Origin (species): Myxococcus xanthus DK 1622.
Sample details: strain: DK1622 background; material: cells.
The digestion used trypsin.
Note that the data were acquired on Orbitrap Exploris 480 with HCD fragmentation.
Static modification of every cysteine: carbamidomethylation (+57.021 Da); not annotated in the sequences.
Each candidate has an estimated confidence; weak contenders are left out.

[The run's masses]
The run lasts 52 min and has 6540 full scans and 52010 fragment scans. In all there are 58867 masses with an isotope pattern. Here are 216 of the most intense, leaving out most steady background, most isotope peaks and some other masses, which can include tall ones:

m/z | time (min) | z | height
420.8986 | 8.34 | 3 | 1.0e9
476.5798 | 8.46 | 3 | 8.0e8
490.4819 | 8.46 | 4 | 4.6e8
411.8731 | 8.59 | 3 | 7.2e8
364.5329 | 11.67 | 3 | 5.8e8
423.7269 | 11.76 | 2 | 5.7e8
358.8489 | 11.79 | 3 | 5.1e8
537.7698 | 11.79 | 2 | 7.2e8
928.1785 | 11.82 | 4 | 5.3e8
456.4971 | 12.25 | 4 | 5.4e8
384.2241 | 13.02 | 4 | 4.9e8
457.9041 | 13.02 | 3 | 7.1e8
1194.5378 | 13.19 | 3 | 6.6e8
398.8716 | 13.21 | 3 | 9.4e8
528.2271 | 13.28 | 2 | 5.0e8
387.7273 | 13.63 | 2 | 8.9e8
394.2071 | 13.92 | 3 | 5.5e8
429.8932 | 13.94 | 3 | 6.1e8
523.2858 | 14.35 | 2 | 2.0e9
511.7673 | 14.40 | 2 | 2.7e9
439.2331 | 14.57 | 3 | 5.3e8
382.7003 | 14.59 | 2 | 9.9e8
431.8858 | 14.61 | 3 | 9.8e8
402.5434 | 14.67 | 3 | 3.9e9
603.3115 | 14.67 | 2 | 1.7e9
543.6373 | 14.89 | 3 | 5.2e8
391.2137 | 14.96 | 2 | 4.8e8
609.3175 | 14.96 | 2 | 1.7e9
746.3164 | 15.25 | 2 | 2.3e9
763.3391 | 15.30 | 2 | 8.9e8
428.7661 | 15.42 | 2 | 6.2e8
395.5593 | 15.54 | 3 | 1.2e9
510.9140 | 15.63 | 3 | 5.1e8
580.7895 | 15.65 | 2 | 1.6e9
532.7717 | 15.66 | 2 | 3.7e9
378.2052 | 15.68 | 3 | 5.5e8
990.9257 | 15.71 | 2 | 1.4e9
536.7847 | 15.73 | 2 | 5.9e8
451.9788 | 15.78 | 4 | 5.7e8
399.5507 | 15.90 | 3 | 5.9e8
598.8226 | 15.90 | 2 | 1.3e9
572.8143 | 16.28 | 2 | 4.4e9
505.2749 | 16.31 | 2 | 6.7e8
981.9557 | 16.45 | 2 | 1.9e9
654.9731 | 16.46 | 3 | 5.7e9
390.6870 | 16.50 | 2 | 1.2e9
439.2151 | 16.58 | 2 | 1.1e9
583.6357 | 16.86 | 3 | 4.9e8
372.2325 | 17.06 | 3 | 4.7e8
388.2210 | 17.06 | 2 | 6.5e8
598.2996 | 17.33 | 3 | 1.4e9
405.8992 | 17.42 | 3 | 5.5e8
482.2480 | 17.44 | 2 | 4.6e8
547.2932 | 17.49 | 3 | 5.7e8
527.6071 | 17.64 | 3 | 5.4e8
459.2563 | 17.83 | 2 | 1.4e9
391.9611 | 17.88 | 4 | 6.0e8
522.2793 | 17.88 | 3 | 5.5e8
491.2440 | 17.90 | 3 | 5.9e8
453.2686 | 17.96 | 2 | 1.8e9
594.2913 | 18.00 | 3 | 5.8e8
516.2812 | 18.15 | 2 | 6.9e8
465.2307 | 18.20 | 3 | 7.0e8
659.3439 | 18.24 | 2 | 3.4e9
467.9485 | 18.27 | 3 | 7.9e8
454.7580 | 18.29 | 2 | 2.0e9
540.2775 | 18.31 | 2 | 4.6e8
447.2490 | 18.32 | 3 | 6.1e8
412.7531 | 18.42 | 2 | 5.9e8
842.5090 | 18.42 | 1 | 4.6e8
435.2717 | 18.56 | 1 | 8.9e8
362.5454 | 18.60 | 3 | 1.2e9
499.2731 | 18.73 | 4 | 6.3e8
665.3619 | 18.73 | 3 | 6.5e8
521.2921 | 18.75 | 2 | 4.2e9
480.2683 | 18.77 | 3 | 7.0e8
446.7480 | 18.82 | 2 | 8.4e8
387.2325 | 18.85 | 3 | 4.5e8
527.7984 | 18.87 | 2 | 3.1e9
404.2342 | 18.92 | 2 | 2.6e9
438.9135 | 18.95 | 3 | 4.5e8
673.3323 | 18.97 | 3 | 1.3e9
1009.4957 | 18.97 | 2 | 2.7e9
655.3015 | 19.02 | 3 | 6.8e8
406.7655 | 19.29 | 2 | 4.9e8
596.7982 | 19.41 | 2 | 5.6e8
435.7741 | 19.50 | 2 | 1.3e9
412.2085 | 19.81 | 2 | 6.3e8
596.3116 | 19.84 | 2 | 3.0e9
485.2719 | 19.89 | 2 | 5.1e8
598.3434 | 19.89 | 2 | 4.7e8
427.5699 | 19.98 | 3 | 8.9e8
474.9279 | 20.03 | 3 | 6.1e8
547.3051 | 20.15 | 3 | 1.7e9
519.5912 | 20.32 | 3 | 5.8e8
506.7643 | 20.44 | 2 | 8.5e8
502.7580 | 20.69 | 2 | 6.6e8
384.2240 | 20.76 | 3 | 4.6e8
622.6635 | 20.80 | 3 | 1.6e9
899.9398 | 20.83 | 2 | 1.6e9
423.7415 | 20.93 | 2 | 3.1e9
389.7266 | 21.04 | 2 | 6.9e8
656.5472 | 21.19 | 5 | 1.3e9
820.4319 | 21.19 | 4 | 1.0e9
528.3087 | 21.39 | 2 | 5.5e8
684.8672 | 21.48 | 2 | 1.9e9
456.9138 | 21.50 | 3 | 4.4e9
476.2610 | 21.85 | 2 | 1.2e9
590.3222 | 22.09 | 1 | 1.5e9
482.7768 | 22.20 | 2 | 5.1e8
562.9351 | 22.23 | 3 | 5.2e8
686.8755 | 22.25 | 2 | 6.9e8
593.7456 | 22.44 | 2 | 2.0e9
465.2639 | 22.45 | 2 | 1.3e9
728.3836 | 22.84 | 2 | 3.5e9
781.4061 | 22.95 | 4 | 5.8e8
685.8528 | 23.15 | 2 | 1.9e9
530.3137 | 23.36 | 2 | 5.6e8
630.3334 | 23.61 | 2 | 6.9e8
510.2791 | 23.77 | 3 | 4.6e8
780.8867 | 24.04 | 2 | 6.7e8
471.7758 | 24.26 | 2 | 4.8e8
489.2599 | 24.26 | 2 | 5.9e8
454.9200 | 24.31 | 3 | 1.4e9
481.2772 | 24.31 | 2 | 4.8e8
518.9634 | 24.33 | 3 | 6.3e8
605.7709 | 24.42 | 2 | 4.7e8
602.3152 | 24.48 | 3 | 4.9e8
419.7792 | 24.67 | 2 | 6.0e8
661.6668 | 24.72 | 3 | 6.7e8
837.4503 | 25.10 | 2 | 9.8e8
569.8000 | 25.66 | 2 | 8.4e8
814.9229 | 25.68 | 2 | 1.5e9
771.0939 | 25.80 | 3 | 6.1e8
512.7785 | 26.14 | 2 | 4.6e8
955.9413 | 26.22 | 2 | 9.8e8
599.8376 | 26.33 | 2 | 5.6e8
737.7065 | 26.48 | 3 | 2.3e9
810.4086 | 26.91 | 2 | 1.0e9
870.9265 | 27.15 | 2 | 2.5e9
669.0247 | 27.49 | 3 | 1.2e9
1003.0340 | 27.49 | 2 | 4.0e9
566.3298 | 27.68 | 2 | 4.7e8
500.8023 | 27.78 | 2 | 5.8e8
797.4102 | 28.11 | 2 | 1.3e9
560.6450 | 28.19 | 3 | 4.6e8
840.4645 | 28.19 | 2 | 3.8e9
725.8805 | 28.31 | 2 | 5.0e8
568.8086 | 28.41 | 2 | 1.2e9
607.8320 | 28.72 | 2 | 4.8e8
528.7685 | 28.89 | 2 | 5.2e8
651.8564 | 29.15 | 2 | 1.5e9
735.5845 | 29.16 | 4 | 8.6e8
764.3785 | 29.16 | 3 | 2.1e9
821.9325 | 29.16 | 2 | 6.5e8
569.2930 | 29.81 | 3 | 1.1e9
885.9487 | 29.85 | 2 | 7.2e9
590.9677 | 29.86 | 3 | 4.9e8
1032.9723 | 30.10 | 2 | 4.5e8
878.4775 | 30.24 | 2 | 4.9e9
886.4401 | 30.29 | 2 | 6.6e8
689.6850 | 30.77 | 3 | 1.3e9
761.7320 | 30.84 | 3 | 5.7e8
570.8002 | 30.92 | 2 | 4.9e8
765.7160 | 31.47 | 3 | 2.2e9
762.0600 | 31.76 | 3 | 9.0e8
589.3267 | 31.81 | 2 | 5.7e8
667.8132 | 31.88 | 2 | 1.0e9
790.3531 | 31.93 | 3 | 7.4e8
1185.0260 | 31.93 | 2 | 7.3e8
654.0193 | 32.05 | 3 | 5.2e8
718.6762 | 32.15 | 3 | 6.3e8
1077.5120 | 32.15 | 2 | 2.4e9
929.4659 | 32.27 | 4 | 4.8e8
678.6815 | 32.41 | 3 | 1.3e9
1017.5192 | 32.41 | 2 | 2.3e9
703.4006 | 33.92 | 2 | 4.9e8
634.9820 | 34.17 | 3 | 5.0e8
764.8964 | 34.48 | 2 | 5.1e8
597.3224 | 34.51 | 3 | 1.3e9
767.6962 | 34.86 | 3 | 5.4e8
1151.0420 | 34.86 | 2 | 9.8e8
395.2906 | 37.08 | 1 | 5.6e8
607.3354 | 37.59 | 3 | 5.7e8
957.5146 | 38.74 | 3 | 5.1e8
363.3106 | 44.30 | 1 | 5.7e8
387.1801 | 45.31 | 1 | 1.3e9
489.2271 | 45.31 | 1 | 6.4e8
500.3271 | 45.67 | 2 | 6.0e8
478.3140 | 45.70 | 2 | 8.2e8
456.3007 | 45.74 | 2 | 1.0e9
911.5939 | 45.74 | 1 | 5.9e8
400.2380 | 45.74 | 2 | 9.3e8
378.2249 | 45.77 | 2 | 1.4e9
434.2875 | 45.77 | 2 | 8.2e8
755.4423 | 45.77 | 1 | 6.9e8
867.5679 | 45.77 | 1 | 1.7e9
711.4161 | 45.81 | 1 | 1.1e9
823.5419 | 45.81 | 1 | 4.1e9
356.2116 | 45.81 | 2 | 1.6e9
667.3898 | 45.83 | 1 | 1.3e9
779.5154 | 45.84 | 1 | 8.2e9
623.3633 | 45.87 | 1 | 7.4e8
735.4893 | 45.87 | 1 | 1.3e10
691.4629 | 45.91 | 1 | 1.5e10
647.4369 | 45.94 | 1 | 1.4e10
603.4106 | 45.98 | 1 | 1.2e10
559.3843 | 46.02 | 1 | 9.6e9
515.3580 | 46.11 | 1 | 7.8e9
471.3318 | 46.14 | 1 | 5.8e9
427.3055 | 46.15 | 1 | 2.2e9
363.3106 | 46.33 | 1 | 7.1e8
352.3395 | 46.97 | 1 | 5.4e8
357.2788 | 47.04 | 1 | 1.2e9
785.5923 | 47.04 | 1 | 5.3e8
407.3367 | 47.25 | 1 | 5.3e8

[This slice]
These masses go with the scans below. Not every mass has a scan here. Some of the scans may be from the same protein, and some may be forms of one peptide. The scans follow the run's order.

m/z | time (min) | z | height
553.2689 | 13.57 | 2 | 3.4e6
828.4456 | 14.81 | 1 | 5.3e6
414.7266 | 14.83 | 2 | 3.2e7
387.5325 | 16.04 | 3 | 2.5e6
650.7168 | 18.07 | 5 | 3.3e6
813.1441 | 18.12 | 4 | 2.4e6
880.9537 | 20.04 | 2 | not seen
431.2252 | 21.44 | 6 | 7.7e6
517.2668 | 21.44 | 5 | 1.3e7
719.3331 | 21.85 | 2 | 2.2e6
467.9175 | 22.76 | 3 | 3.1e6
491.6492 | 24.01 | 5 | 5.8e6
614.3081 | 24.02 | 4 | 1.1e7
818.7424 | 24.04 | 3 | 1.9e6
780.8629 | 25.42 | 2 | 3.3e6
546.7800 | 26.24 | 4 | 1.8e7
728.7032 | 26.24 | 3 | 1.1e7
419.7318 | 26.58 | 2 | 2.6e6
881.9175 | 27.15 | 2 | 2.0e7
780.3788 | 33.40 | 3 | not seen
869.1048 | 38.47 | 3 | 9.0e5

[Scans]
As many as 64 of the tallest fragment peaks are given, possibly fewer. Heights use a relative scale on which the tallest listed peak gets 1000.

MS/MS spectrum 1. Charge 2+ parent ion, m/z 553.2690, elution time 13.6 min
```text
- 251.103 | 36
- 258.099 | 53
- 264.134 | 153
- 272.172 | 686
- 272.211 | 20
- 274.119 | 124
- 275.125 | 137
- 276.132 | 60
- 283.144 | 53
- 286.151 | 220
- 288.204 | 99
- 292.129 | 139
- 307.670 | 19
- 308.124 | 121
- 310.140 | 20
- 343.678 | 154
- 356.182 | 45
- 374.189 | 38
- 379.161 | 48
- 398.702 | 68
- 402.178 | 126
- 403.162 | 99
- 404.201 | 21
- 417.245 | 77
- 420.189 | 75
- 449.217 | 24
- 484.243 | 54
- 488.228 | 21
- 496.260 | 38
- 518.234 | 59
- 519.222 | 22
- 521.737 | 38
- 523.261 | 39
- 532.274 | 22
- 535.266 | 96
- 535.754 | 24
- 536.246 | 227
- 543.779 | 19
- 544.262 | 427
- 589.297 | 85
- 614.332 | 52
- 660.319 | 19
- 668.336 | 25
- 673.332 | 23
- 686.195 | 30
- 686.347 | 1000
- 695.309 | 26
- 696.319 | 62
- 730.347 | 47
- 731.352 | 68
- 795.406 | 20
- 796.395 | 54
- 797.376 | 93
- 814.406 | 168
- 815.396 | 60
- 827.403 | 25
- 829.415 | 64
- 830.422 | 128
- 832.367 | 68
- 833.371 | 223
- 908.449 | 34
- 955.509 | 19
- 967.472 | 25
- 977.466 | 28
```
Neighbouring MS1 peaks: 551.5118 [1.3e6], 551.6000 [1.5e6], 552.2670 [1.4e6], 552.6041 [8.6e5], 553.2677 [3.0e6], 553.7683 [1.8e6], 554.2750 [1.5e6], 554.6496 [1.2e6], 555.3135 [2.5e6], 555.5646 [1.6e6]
Candidate sequences:
* QYQPGDEIR - 0.99
Protein: VWFA domain-containing protein (MXAN_5665, Q1D0M0)
Peak identities:
288.204 y2
417.245 y3
532.274 y4
589.297 y5
686.347 y6
343.678 y6^2+
814.406 y7
977.466 y8
292.129 b2
420.189 b3
668.336 y6-18
796.395 y7-18
797.376 y7-17
398.702 y7-18^2+
274.119 b2-18
402.178 b3-18
403.162 b3-17
264.134 a2
544.262 p-18^2+

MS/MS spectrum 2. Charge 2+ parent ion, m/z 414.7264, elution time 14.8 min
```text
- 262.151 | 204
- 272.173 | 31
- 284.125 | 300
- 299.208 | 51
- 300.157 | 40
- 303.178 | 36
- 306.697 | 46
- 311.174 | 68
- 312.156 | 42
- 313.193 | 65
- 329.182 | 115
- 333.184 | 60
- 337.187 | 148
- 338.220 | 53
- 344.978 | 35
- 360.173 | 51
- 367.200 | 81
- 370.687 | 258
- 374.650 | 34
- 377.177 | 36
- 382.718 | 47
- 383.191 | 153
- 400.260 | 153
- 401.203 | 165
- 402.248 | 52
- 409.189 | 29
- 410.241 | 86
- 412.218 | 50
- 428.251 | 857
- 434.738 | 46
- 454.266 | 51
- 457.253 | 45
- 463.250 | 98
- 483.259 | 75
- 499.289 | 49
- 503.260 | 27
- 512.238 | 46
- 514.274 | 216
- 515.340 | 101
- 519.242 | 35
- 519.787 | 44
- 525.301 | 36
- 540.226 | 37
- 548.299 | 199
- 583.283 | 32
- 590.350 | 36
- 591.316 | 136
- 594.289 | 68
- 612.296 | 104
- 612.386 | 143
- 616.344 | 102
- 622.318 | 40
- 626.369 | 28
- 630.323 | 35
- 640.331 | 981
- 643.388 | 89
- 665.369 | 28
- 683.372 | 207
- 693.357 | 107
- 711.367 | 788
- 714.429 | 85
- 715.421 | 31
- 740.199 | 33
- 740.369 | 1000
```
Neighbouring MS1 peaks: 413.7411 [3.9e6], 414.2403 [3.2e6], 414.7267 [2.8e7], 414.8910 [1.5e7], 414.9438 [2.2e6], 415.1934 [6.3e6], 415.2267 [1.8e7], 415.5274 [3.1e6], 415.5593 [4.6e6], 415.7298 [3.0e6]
Candidate sequences:
* KAEVPDAV - 0.99
Protein: Cytochrome c oxidase subunit 1 (ctaD, Q1CZF1)
Peak identities:
401.203 y4
329.182 b3
428.251 b4
525.301 b5
640.331 b6
711.367 b7
383.191 y4-18
311.174 b3-18
312.156 b3-17
410.241 b4-18
622.318 b6-18
693.357 b7-18
683.372 a7
284.125 internal PDA
300.157 internal AEV

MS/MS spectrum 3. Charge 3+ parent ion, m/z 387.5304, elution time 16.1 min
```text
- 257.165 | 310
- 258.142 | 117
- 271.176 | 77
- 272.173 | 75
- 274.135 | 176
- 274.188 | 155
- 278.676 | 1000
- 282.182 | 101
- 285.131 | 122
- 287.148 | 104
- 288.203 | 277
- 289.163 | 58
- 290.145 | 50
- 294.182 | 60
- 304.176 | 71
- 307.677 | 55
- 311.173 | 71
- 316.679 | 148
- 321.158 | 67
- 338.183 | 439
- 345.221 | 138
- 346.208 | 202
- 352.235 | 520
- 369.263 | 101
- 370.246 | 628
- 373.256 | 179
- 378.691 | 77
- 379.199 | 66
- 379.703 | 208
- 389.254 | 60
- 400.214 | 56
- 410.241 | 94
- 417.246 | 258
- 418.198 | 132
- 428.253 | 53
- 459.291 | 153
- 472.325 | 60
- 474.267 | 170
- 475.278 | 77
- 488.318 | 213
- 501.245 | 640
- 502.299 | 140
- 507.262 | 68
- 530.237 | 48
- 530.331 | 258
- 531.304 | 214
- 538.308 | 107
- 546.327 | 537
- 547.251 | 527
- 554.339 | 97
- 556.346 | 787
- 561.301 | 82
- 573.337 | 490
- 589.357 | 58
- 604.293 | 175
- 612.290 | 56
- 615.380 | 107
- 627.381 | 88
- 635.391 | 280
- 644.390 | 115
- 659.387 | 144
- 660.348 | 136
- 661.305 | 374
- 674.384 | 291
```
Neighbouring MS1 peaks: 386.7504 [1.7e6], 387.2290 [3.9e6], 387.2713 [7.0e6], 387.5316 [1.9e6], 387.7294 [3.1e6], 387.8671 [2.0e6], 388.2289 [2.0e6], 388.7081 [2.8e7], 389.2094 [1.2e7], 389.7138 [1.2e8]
Candidate sequences:
* FRQDLYYR - 0.90
Protein: Sigma-54 dependent DNA-binding response regulator Nla19 (nla19, Q1DDD5)
Peak identities:
338.183 y2
501.245 y3
507.262 y7^2+
304.176 b2
274.135 b4^2+
660.348 b5
321.158 y2-17
287.148 b2-17
530.237 b4-17

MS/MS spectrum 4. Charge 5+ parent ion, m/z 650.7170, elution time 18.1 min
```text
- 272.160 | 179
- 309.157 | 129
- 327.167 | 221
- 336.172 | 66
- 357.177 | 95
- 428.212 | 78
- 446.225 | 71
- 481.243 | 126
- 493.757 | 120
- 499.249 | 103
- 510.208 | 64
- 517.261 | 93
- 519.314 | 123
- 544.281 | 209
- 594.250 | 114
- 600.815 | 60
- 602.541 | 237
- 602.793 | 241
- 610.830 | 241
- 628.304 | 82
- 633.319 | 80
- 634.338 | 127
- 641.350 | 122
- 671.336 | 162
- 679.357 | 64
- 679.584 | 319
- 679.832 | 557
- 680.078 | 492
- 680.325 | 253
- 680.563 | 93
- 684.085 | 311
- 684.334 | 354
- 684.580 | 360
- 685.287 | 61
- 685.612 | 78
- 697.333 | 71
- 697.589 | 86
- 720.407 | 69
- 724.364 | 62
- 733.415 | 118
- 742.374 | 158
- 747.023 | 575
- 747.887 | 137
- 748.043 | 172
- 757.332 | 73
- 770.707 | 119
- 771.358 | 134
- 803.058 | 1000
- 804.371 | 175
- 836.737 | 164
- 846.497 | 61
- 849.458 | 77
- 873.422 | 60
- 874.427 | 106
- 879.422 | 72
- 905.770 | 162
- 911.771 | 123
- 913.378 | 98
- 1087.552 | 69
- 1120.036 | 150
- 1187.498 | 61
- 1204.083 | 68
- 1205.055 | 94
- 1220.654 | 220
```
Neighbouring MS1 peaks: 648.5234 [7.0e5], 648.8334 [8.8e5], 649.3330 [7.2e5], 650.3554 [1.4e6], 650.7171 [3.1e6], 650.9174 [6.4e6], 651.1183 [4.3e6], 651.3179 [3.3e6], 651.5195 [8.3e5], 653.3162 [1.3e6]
Candidate sequences:
* SSSIAAPGATPAPEEHHDHHPNYLVDGTTIK - 0.99
Protein: Cytochrome c oxidase subunit 1 (ctaD, Q1CZF1)
Peak identities:
519.314 y5
634.338 y6
733.415 y7
846.497 y8
1220.654 y11
610.830 y11^2+
679.357 y12^2+
747.887 y13^2+
1120.036 y19^2+
747.023 y19^3+
770.707 y20^3+
1204.083 y21^2+
803.058 y21^3+
836.737 y22^3+
879.422 y24^3+
911.771 y25^3+
446.225 b5
517.261 b6
671.336 b8
742.374 b9
309.157 y6-17^2+
357.177 b4-18
428.212 b5-18
499.249 b6-18
724.364 b9-18
272.160 internal SIA
327.167 internal PGAT

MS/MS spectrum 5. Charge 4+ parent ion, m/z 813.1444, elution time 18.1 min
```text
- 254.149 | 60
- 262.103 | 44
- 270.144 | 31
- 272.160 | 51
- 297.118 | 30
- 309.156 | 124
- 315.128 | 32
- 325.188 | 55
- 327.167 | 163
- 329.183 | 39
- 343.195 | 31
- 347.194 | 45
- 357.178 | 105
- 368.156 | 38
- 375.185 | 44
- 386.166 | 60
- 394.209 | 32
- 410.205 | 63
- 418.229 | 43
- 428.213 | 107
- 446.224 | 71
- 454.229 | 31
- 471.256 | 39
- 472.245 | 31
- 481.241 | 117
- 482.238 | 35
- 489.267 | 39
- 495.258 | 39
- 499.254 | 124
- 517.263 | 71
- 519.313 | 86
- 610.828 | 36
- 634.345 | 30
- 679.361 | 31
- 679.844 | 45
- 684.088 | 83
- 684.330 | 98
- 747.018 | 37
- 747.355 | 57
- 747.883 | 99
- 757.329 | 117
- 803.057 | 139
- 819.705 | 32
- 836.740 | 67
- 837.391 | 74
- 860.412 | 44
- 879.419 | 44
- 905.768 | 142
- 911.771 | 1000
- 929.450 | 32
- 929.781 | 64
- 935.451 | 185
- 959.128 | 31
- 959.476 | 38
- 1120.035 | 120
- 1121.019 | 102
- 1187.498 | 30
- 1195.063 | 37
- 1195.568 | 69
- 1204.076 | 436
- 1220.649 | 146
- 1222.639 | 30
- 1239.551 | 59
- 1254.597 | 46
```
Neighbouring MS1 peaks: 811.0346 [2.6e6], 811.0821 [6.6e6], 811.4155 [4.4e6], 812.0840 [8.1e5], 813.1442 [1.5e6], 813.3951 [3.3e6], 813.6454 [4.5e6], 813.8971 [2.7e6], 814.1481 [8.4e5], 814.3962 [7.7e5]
Same neutral mass as scan 4, in a different charge state and at about the same time. Shared peaks include scan 4's y13^2+, y19^2+, y19^3+, y21^2+, y21^3+, y22^3+, y24^3+ and y25^3+.
Candidate sequences:
* SSSIAAPGATPAPEEHHDHHPNYLVDGTTIK - 0.99
Protein: Cytochrome c oxidase subunit 1 (ctaD, Q1CZF1)
Peak identities:
519.313 y5
634.345 y6
1220.649 y11
610.828 y11^2+
679.361 y12^2+
747.883 y13^2+
1120.035 y19^2+
747.018 y19^3+
1204.076 y21^2+
803.057 y21^3+
1254.597 y22^2+
836.740 y22^3+
860.412 y23^3+
879.419 y24^3+
911.771 y25^3+
935.451 y26^3+
959.128 y27^3+
262.103 b3
375.185 b4
446.224 b5
517.263 b6
1121.019 b22^2+
309.156 y6-17^2+
1195.063 y21-18^2+
1195.568 y21-17^2+
357.178 b4-18
428.213 b5-18
499.254 b6-18
347.194 a4
418.229 a5
489.267 a6
254.149 internal SIA-18
270.144 internal ATP
272.160 internal SIA
327.167 internal PGAT
343.195 internal SIAA
495.258 internal PGATPA
747.355 y19^3+ 13C

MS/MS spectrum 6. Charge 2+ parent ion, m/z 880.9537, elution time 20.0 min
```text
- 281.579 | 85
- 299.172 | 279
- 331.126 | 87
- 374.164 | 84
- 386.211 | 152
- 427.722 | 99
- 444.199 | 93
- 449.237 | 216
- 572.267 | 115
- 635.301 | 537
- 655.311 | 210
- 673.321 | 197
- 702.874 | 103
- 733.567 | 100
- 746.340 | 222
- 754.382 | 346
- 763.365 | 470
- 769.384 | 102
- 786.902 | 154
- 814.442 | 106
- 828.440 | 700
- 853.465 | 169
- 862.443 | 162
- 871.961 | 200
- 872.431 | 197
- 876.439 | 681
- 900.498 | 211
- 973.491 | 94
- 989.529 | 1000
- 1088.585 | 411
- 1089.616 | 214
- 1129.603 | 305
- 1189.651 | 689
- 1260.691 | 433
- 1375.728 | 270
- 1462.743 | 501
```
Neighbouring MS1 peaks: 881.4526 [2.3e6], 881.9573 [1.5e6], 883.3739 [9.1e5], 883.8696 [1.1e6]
Candidate sequences:
* VAQSDATVLIQGESGTGK - 0.99
Protein: Sigma-54 dependent DNA-binding response regulator Nla19 (nla19, Q1DDD5)
Peak identities:
449.237 y5
635.301 y7
763.365 y8
876.439 y9
989.529 y10
1088.585 y11
1189.651 y12
1260.691 y13
1375.728 y14
1462.743 y15
299.172 b3
572.267 b6
673.321 b7
746.340 y8-17
786.902 y16-18^2+
655.311 b7-18
754.382 b8-18
871.961 p-18^2+
872.431 p-17^2+
331.126 internal QSD

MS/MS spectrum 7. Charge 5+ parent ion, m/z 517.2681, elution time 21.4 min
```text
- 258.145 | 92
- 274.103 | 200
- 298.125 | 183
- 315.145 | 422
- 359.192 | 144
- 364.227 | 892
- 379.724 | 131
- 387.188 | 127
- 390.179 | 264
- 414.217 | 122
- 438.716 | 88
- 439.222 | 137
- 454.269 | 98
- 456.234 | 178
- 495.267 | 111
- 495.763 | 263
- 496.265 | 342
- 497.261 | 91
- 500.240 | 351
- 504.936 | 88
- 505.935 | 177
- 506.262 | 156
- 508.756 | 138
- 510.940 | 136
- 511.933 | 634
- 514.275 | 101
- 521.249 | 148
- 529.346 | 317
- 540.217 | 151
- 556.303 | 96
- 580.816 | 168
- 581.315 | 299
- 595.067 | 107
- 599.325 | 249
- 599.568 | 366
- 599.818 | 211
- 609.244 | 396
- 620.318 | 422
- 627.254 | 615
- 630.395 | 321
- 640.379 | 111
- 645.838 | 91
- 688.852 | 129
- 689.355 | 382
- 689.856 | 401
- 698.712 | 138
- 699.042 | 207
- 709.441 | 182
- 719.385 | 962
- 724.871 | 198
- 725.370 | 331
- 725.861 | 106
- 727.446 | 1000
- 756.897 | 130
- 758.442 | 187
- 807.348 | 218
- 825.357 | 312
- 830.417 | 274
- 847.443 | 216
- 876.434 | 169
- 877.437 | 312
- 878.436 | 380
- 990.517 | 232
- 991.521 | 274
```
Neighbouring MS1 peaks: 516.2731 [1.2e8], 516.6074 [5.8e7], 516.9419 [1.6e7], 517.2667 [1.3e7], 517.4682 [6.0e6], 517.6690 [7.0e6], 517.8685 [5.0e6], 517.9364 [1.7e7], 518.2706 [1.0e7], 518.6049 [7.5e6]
Candidate sequences:
* GMDGKPIKDQPFELHMPDGTIKK - 0.60
* another sequence or form - 0.40
Protein: Rhs element Vgr family protein (MXAN_5573, Q1D0W1), if the peptide is right
Peak identities:
758.442 y7
379.724 y7^2+
756.897 y13^2+
504.936 y13^3+
878.436 y15^2+
698.712 y18^3+
990.517 y17-17^2+
699.042 y18^3+ 13C
Another precursor seems to contribute: VASEGIIGTYVHSGR [z=3] - b3 258.145, b4 387.188, y4 456.234, y8 876.434

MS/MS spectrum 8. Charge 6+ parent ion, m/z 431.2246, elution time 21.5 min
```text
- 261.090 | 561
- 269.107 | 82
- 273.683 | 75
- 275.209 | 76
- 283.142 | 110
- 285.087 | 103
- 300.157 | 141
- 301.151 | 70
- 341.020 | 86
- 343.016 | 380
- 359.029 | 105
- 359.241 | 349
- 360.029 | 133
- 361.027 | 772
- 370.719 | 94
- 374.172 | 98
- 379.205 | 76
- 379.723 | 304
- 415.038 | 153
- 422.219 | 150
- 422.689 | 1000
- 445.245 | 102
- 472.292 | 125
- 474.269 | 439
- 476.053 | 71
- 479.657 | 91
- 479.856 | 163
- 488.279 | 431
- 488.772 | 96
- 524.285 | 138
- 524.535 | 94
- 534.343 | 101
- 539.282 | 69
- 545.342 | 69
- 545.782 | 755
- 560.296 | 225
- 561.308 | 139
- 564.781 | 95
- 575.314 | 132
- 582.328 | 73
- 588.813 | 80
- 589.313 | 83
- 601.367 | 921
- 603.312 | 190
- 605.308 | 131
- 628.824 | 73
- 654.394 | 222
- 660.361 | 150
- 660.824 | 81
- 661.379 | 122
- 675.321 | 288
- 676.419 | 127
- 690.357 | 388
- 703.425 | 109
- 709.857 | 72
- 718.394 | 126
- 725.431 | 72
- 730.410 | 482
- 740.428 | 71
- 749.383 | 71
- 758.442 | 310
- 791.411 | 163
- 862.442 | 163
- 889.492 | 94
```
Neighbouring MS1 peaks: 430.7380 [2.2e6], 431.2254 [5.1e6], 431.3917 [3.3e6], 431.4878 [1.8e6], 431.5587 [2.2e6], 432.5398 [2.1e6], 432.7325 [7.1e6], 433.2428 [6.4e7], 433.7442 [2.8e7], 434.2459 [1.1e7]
Candidate sequences:
* GMDGKPIKDQPFELHMPDGTIKK - 0.60
* another sequence or form - 0.40
Protein: Rhs element Vgr family protein (MXAN_5573, Q1D0W1), if the peptide is right
Peak identities:
275.209 y2
273.683 y5^2+
661.379 y6
758.442 y7
379.723 y7^2+
889.492 y8
445.245 y8^2+
740.428 y7-18
370.719 y7-18^2+
561.308 y10-18^2+

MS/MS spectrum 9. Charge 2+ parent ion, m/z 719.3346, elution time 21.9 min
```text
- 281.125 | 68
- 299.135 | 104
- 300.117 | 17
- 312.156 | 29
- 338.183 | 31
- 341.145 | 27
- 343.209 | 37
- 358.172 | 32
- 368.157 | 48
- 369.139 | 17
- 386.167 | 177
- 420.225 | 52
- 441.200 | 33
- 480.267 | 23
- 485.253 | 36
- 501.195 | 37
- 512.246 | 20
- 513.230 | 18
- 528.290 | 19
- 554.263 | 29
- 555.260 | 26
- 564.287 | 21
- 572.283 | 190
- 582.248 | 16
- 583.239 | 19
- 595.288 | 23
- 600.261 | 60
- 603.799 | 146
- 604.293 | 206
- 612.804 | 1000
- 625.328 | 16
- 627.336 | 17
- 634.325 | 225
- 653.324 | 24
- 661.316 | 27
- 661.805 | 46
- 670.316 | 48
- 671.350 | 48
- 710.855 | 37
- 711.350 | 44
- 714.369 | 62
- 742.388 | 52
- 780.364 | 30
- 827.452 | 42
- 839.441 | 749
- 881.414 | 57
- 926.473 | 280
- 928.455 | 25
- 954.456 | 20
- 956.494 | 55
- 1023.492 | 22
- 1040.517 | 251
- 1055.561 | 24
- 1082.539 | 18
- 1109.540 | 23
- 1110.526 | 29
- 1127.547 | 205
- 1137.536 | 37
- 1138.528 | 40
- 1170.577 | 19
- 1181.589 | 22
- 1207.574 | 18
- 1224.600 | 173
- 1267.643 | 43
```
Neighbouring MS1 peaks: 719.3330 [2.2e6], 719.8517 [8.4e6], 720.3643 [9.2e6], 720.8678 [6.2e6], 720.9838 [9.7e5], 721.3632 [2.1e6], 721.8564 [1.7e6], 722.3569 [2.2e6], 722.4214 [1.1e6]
Candidate sequences:
* DVDNLTTDFNQR - 0.90
Protein: Sigma-54 dependent DNA-binding response regulator Nla19 (nla19, Q1DDD5)
Peak identities:
564.287 y4
780.364 y6
881.414 y7
661.316 y5-18

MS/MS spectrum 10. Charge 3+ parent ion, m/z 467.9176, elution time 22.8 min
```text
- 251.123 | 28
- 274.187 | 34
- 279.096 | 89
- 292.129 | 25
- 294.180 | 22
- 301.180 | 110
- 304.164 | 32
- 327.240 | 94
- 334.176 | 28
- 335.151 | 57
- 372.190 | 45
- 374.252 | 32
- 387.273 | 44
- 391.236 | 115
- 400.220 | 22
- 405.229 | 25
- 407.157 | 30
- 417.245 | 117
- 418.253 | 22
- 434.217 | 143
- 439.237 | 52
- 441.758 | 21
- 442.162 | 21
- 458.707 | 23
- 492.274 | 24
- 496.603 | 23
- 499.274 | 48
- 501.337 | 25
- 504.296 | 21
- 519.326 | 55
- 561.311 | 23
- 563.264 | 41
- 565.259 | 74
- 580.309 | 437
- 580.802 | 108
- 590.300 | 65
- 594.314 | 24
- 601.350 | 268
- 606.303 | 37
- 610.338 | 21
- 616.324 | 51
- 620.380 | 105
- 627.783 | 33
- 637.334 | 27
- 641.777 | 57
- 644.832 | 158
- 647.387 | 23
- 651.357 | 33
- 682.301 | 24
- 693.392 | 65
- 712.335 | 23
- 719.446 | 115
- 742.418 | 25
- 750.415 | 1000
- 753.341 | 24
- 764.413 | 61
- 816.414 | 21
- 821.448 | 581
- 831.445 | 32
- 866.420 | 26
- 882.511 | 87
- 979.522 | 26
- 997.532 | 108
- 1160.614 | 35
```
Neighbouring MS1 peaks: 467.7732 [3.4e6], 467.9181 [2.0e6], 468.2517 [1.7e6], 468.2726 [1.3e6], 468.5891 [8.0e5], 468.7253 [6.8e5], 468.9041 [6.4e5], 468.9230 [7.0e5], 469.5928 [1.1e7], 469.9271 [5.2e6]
Candidate sequences:
* LGAYDYVTKPFK - 0.99
Protein: Sigma-54 dependent DNA-binding response regulator Nla19 (nla19, Q1DDD5)
Peak identities:
294.180 y2
391.236 y3
519.326 y4
620.380 y5
719.446 y6
882.511 y7
441.758 y7^2+
997.532 y8
499.274 y8^2+
1160.614 y9
580.802 y9^2+
616.324 y10^2+
644.832 y11^2+
979.522 y8-18
292.129 internal GAY
407.157 internal GAYD
442.162 internal YDY

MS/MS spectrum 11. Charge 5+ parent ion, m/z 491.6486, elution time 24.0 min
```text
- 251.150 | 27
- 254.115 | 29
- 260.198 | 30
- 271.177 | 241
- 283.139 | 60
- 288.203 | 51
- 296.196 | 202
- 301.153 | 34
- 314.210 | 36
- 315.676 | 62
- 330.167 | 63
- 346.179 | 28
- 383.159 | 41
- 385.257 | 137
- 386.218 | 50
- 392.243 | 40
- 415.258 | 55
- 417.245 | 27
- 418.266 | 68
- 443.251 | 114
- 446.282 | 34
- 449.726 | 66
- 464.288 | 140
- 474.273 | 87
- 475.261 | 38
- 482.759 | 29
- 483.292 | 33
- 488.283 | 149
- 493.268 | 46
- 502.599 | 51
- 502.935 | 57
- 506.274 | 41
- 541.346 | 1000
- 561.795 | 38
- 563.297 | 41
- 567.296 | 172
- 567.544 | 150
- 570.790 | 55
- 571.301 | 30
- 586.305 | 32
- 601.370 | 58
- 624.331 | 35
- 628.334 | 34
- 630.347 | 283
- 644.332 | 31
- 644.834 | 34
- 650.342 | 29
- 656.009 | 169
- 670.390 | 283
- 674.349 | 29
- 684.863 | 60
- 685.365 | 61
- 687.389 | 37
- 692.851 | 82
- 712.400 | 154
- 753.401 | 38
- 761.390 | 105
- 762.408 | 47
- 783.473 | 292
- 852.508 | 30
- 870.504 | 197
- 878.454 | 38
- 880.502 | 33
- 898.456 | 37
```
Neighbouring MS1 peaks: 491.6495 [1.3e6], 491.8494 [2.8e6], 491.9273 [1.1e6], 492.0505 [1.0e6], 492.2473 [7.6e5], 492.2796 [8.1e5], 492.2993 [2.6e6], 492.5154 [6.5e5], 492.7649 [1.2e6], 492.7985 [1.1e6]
Candidate sequences:
* GMDGKPIKDQPFELHMPDGTIK - 0.99
Protein: Rhs element Vgr family protein (MXAN_5573, Q1D0W1)
Peak identities:
260.198 y2
418.266 y4
630.347 y6
315.676 y6^2+
761.390 y7
898.456 y8
449.726 y8^2+
506.274 y9^2+
570.790 y10^2+
644.332 y11^2+
692.851 y12^2+
878.454 y15^2+
656.009 y17^3+
561.795 y10-18^2+
644.834 y11^2+ 13C
Another precursor seems to contribute: LSLEPVAVR [z=2] - b3 314.210, b4 443.251, y5 541.346, y6 670.390, y7 783.473, y8 870.504

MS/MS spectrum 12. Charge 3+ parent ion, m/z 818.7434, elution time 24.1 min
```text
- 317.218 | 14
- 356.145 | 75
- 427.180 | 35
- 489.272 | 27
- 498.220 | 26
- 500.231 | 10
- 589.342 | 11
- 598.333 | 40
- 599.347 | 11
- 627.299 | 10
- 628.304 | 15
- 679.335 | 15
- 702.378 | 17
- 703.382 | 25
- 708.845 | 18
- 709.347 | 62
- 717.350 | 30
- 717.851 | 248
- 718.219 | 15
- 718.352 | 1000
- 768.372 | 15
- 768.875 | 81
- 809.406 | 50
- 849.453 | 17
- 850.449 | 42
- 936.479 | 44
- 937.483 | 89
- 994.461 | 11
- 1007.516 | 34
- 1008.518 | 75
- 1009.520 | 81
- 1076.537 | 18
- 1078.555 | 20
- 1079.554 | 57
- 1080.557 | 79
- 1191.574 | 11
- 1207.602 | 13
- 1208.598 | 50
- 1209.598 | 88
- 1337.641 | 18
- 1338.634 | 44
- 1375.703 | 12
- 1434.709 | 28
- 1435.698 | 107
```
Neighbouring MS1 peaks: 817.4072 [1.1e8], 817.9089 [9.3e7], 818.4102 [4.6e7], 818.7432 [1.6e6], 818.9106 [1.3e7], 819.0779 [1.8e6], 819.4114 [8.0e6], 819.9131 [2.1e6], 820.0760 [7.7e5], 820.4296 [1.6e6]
Candidate sequences:
* GMDGKPIKDQPFELHMPDGTIK - 0.60
* another sequence or form - 0.40
Protein: Rhs element Vgr family protein (MXAN_5573, Q1D0W1), if the peptide is right
Peak identities: -
Another precursor seems to contribute: VTPEEAASFNVGDAVK [z=2] - y3 317.218, b6 627.299, y7 702.378, y9 936.479, y10 1007.516, y11 1078.555, y12 1207.602

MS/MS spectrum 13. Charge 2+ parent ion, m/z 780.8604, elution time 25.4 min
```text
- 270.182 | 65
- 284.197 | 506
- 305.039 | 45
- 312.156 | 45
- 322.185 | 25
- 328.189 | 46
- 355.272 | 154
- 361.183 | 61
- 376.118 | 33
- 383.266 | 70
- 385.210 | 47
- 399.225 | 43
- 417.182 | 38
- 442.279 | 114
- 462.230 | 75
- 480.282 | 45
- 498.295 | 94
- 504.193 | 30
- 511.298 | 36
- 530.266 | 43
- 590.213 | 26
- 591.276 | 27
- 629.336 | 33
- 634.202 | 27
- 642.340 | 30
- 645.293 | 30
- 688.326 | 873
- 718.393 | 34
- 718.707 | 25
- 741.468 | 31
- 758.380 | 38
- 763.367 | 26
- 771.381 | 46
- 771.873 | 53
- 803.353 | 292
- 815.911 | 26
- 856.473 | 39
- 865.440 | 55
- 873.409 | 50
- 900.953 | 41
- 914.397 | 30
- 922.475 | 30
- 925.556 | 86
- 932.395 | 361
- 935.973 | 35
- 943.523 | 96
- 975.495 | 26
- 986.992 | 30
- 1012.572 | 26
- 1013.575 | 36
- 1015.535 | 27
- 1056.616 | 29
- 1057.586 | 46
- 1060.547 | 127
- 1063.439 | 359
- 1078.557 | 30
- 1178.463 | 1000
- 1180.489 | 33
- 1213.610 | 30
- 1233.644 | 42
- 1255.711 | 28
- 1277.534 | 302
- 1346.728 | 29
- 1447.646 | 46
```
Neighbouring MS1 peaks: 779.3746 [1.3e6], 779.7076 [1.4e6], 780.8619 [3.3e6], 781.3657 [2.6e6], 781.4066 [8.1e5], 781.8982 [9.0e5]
Candidate sequences:
* LGLVDMEDPETGER - 0.99
Protein: VWFA domain-containing protein (MXAN_5665, Q1D0M0)
Peak identities:
361.183 y3
462.230 y4
591.276 y5
688.326 y6
803.353 y7
932.395 y8
1063.439 y9
1178.463 y10
1277.534 y11
1447.646 y13
284.197 b3
383.266 b4
498.295 b5
629.336 b6
758.380 b7
873.409 b8
914.397 y8-18
480.282 b5-18
355.272 a4
270.182 internal GLV
328.189 internal LVD
376.118 internal DME
385.210 internal GLVD

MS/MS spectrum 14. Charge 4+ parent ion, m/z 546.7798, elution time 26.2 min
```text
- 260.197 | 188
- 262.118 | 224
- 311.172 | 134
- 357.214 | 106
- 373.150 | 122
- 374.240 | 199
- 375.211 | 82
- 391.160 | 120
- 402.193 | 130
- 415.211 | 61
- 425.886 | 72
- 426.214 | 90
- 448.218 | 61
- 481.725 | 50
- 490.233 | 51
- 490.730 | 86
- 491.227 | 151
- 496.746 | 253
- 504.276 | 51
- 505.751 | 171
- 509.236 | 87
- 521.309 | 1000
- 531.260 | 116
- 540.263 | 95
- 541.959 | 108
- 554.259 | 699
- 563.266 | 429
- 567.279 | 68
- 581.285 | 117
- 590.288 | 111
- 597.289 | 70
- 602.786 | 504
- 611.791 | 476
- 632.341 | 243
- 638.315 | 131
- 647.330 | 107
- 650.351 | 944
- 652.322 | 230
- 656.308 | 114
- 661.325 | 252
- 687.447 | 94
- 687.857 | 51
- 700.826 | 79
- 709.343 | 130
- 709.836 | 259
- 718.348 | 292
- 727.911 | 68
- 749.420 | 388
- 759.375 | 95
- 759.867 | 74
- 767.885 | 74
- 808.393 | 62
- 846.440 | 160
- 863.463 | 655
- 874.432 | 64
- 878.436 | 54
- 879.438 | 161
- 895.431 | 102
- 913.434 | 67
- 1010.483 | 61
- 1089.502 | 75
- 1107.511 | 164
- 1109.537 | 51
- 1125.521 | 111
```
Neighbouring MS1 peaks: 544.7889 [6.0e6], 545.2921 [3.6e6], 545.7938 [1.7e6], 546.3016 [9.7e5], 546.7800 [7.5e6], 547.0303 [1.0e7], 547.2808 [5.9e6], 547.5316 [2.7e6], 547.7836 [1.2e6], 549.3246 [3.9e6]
Candidate sequences:
* ELEHFKEPDPVNVEFNLK - 0.99
Protein: Rhs element Vgr family protein (MXAN_5573, Q1D0W1)
Peak identities:
260.197 y2
374.240 y3
521.309 y4
650.351 y5
749.420 y6
375.211 y6^2+
863.463 y7
509.236 b4
656.308 b5
913.434 b7
505.751 b8^2+
1125.521 b9
563.266 b9^2+
611.791 b10^2+
661.325 b11^2+
718.348 b12^2+
767.885 b13^2+
357.214 y3-17
632.341 y5-18
846.440 y7-17
491.227 b4-18
895.431 b7-18
448.218 b7-18^2+
496.746 b8-18^2+
1107.511 b9-18
554.259 b9-18^2+
602.786 b10-18^2+
652.322 b11-18^2+
709.343 b12-18^2+
709.836 b12-17^2+
759.375 b13-17^2+
262.118 internal FN
311.172 internal PVN
373.150 internal EFN-18
391.160 internal EFN
490.233 internal NVEF

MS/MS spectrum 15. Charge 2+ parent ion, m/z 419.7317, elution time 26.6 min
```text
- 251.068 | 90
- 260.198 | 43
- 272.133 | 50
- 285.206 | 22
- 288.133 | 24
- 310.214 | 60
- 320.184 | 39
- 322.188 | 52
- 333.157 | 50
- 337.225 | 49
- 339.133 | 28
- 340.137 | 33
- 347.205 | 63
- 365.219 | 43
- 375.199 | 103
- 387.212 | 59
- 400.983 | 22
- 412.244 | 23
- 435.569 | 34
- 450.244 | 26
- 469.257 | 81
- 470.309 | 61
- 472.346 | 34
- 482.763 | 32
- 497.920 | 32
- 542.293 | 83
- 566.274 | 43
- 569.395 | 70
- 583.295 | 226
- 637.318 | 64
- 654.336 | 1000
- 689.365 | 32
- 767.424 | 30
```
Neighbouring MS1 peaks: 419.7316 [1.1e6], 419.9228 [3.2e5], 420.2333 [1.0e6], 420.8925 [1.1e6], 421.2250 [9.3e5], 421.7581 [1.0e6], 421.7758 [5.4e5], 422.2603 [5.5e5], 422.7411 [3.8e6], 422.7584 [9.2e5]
Candidate sequences:
* ALANFFR - 0.99
Protein: VWFA domain-containing protein (MXAN_5665, Q1D0M0)
Peak identities:
322.188 y2
469.257 y3
583.295 y4
654.336 y5
767.424 y6
566.274 y4-17
333.157 internal ANF

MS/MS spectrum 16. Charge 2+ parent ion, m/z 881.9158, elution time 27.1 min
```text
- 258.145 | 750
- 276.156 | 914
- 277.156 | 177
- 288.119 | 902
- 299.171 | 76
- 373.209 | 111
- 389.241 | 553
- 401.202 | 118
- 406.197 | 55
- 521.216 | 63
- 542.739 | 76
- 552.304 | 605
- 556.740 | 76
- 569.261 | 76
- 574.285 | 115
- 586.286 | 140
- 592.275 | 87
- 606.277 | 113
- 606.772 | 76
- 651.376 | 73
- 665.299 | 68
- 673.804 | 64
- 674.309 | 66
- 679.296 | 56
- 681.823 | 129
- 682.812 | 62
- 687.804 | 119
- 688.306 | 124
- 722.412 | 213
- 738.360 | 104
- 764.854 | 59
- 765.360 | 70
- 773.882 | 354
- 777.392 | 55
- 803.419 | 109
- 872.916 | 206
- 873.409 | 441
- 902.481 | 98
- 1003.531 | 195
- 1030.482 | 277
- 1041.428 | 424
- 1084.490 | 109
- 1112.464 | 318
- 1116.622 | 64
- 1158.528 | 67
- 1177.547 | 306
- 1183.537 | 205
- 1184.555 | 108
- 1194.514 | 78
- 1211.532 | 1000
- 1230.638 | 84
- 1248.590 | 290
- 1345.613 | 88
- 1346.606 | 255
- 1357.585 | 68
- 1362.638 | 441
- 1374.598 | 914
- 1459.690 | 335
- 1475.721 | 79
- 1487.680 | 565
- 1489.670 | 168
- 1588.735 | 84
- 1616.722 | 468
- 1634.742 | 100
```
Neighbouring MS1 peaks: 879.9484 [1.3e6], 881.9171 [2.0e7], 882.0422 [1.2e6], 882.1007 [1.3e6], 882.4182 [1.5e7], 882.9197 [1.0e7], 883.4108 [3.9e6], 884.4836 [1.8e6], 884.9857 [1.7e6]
Candidate sequences: no confident match
A peptide near this m/z would explain some peaks: MPGHYGVDQVTTQNLTVVDVDVEK [z=3] - y2 276.156, y7 803.419, y8 902.481, y9 1003.531, b10 1084.490, y10 1116.622

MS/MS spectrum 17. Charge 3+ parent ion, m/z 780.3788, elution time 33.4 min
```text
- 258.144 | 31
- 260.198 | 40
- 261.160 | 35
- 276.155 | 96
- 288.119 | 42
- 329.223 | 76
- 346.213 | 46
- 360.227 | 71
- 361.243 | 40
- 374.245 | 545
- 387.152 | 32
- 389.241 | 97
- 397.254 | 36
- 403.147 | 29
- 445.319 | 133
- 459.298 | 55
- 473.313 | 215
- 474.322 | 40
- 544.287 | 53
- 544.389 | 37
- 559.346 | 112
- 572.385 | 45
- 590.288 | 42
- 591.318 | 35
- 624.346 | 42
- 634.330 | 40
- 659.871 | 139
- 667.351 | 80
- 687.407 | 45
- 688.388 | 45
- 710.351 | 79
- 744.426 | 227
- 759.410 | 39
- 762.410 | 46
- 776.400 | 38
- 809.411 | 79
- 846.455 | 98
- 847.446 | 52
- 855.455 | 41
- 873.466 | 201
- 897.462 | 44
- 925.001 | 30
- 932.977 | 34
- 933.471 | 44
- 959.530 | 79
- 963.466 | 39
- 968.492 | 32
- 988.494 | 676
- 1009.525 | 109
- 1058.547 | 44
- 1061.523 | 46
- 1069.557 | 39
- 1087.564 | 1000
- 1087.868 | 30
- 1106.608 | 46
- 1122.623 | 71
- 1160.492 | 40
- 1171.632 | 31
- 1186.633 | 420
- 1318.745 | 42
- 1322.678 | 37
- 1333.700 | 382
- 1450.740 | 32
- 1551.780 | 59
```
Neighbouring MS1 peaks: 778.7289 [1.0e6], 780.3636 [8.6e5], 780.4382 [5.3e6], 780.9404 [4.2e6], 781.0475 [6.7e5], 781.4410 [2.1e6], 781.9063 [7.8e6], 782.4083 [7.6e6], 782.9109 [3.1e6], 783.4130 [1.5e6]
Candidate sequences:
* SEADAAEITQDTFLSAYQHLK as its M+1 isotope - 0.90
Protein: RNA polymerase sigma-70 factor, ECF subfamily (MXAN_6461, Q1CYD9)
Peak identities:
260.198 y2
397.254 y3
688.388 y5
759.410 y6
846.455 y7
959.530 y8
1106.608 y9
1322.678 y11
1450.740 y12
1551.780 y13
776.400 y13^2+
897.462 y15^2+
932.977 y16^2+
968.492 y17^2+
1061.523 y19^2+
288.119 b3
403.147 b4
933.471 y16^2+ 13C

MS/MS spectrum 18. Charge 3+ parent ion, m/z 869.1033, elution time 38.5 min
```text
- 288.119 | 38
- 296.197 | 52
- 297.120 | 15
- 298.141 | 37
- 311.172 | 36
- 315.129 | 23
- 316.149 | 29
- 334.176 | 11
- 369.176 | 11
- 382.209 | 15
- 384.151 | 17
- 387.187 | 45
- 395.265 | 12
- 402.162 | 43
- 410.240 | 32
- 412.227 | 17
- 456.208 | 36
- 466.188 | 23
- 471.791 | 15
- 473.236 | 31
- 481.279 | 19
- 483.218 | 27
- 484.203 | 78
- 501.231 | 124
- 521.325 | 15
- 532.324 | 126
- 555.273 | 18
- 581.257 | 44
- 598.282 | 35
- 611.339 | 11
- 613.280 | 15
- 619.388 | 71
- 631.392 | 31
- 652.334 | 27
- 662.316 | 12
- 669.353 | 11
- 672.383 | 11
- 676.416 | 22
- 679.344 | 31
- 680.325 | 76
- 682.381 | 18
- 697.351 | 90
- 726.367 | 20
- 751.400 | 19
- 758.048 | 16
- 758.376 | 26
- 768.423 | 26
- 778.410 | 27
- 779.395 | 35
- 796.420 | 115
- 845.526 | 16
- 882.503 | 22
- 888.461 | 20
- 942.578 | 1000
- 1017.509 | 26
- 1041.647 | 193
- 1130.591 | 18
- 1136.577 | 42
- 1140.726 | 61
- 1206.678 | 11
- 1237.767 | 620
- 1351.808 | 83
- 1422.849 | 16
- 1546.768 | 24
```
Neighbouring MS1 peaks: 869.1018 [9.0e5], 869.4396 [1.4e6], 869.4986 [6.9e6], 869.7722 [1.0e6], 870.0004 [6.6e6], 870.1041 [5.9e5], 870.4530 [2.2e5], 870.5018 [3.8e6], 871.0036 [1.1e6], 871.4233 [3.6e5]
Candidate sequences:
* SFVPVNCAAISESLLESELFGHAK - 0.90
Protein: Sigma-54 dependent DNA-binding response regulator Nla19 (nla19, Q1DDD5)
Peak identities:
412.227 y4
672.383 y6
888.461 y8
1017.509 y9
1130.591 y10
1546.768 y14
1136.577 y21^2+
758.048 y21^3+
334.176 b3
758.376 y21^3+ 13C
Another precursor seems to contribute: VSEANPVVPTLVPLFR [z=2] - b3 316.149, b4 387.187, b5 501.231, y4 532.324, b6 598.282, y5 631.392, b7 697.351, b8 796.420, y7 845.526, y8 942.578, y9 1041.647, b12 1206.678, y11 1237.767, y12 1351.808, y13 1422.849

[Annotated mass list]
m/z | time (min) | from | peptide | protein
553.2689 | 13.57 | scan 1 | QYQPGDEIR | VWFA domain-containing protein (Q1D0M0)
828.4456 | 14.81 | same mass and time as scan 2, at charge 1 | KAEVPDAV | ctaD
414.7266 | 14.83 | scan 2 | KAEVPDAV | ctaD
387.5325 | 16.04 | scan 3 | FRQDLYYR | nla19
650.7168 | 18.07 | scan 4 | SSSIAAPGATPAPEEHHDHHPNYLVDGTTIK | ctaD
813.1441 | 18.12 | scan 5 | SSSIAAPGATPAPEEHHDHHPNYLVDGTTIK | ctaD
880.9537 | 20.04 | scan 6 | VAQSDATVLIQGESGTGK | nla19
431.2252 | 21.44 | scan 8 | GMDGKPIKDQPFELHMPDGTIKK (uncertain) | Rhs element Vgr family protein (Q1D0W1), if the peptide is right
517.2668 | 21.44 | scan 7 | GMDGKPIKDQPFELHMPDGTIKK (uncertain) | Rhs element Vgr family protein (Q1D0W1), if the peptide is right
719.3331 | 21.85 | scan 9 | DVDNLTTDFNQR | nla19
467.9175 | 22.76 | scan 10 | LGAYDYVTKPFK | nla19
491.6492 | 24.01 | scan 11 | GMDGKPIKDQPFELHMPDGTIK | Rhs element Vgr family protein (Q1D0W1)
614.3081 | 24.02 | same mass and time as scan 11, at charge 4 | GMDGKPIKDQPFELHMPDGTIK | Rhs element Vgr family protein (Q1D0W1)
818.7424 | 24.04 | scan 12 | GMDGKPIKDQPFELHMPDGTIK (uncertain) | Rhs element Vgr family protein (Q1D0W1), if the peptide is right
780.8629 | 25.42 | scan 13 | LGLVDMEDPETGER | VWFA domain-containing protein (Q1D0M0)
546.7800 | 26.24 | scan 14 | ELEHFKEPDPVNVEFNLK | Rhs element Vgr family protein (Q1D0W1)
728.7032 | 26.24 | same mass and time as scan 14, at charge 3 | ELEHFKEPDPVNVEFNLK | Rhs element Vgr family protein (Q1D0W1)
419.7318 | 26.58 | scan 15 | ALANFFR | VWFA domain-containing protein (Q1D0M0)
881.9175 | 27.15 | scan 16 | unknown | -
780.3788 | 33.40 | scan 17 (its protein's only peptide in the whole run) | SEADAAEITQDTFLSAYQHLK as its M+1 isotope | RNA polymerase sigma-70 factor, ECF subfamily (Q1CYD9) (rests on one peptide)
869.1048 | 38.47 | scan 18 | SFVPVNCAAISESLLESELFGHAK | nla19

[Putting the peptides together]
- Scans 1, 13 and 15: 3 peptides of VWFA domain-containing protein (MXAN_5665, Q1D0M0). These scans cover residues 45-53, 218-231 and 279-285 of its 293 residues.
- Scans 2, 4 and 5: 2 peptides of Cytochrome c oxidase subunit 1 (ctaD, Q1CZF1). These scans cover residues 4-34 and 549-556 of its 556 residues.
- Scans 3, 6, 9, 10 and 18: 5 peptides of Sigma-54 dependent DNA-binding response regulator Nla19 (nla19, Q1DDD5). These scans cover residues 103-114, 134-145, 168-185, 202-225 and 304-311 of its 482 residues.
- Scans 11 and 14: 2 peptides of Rhs element Vgr family protein (MXAN_5573, Q1D0W1). These scans cover residues 759-798 of its 833 residues. Scans 7, 8 and 12 may belong here too.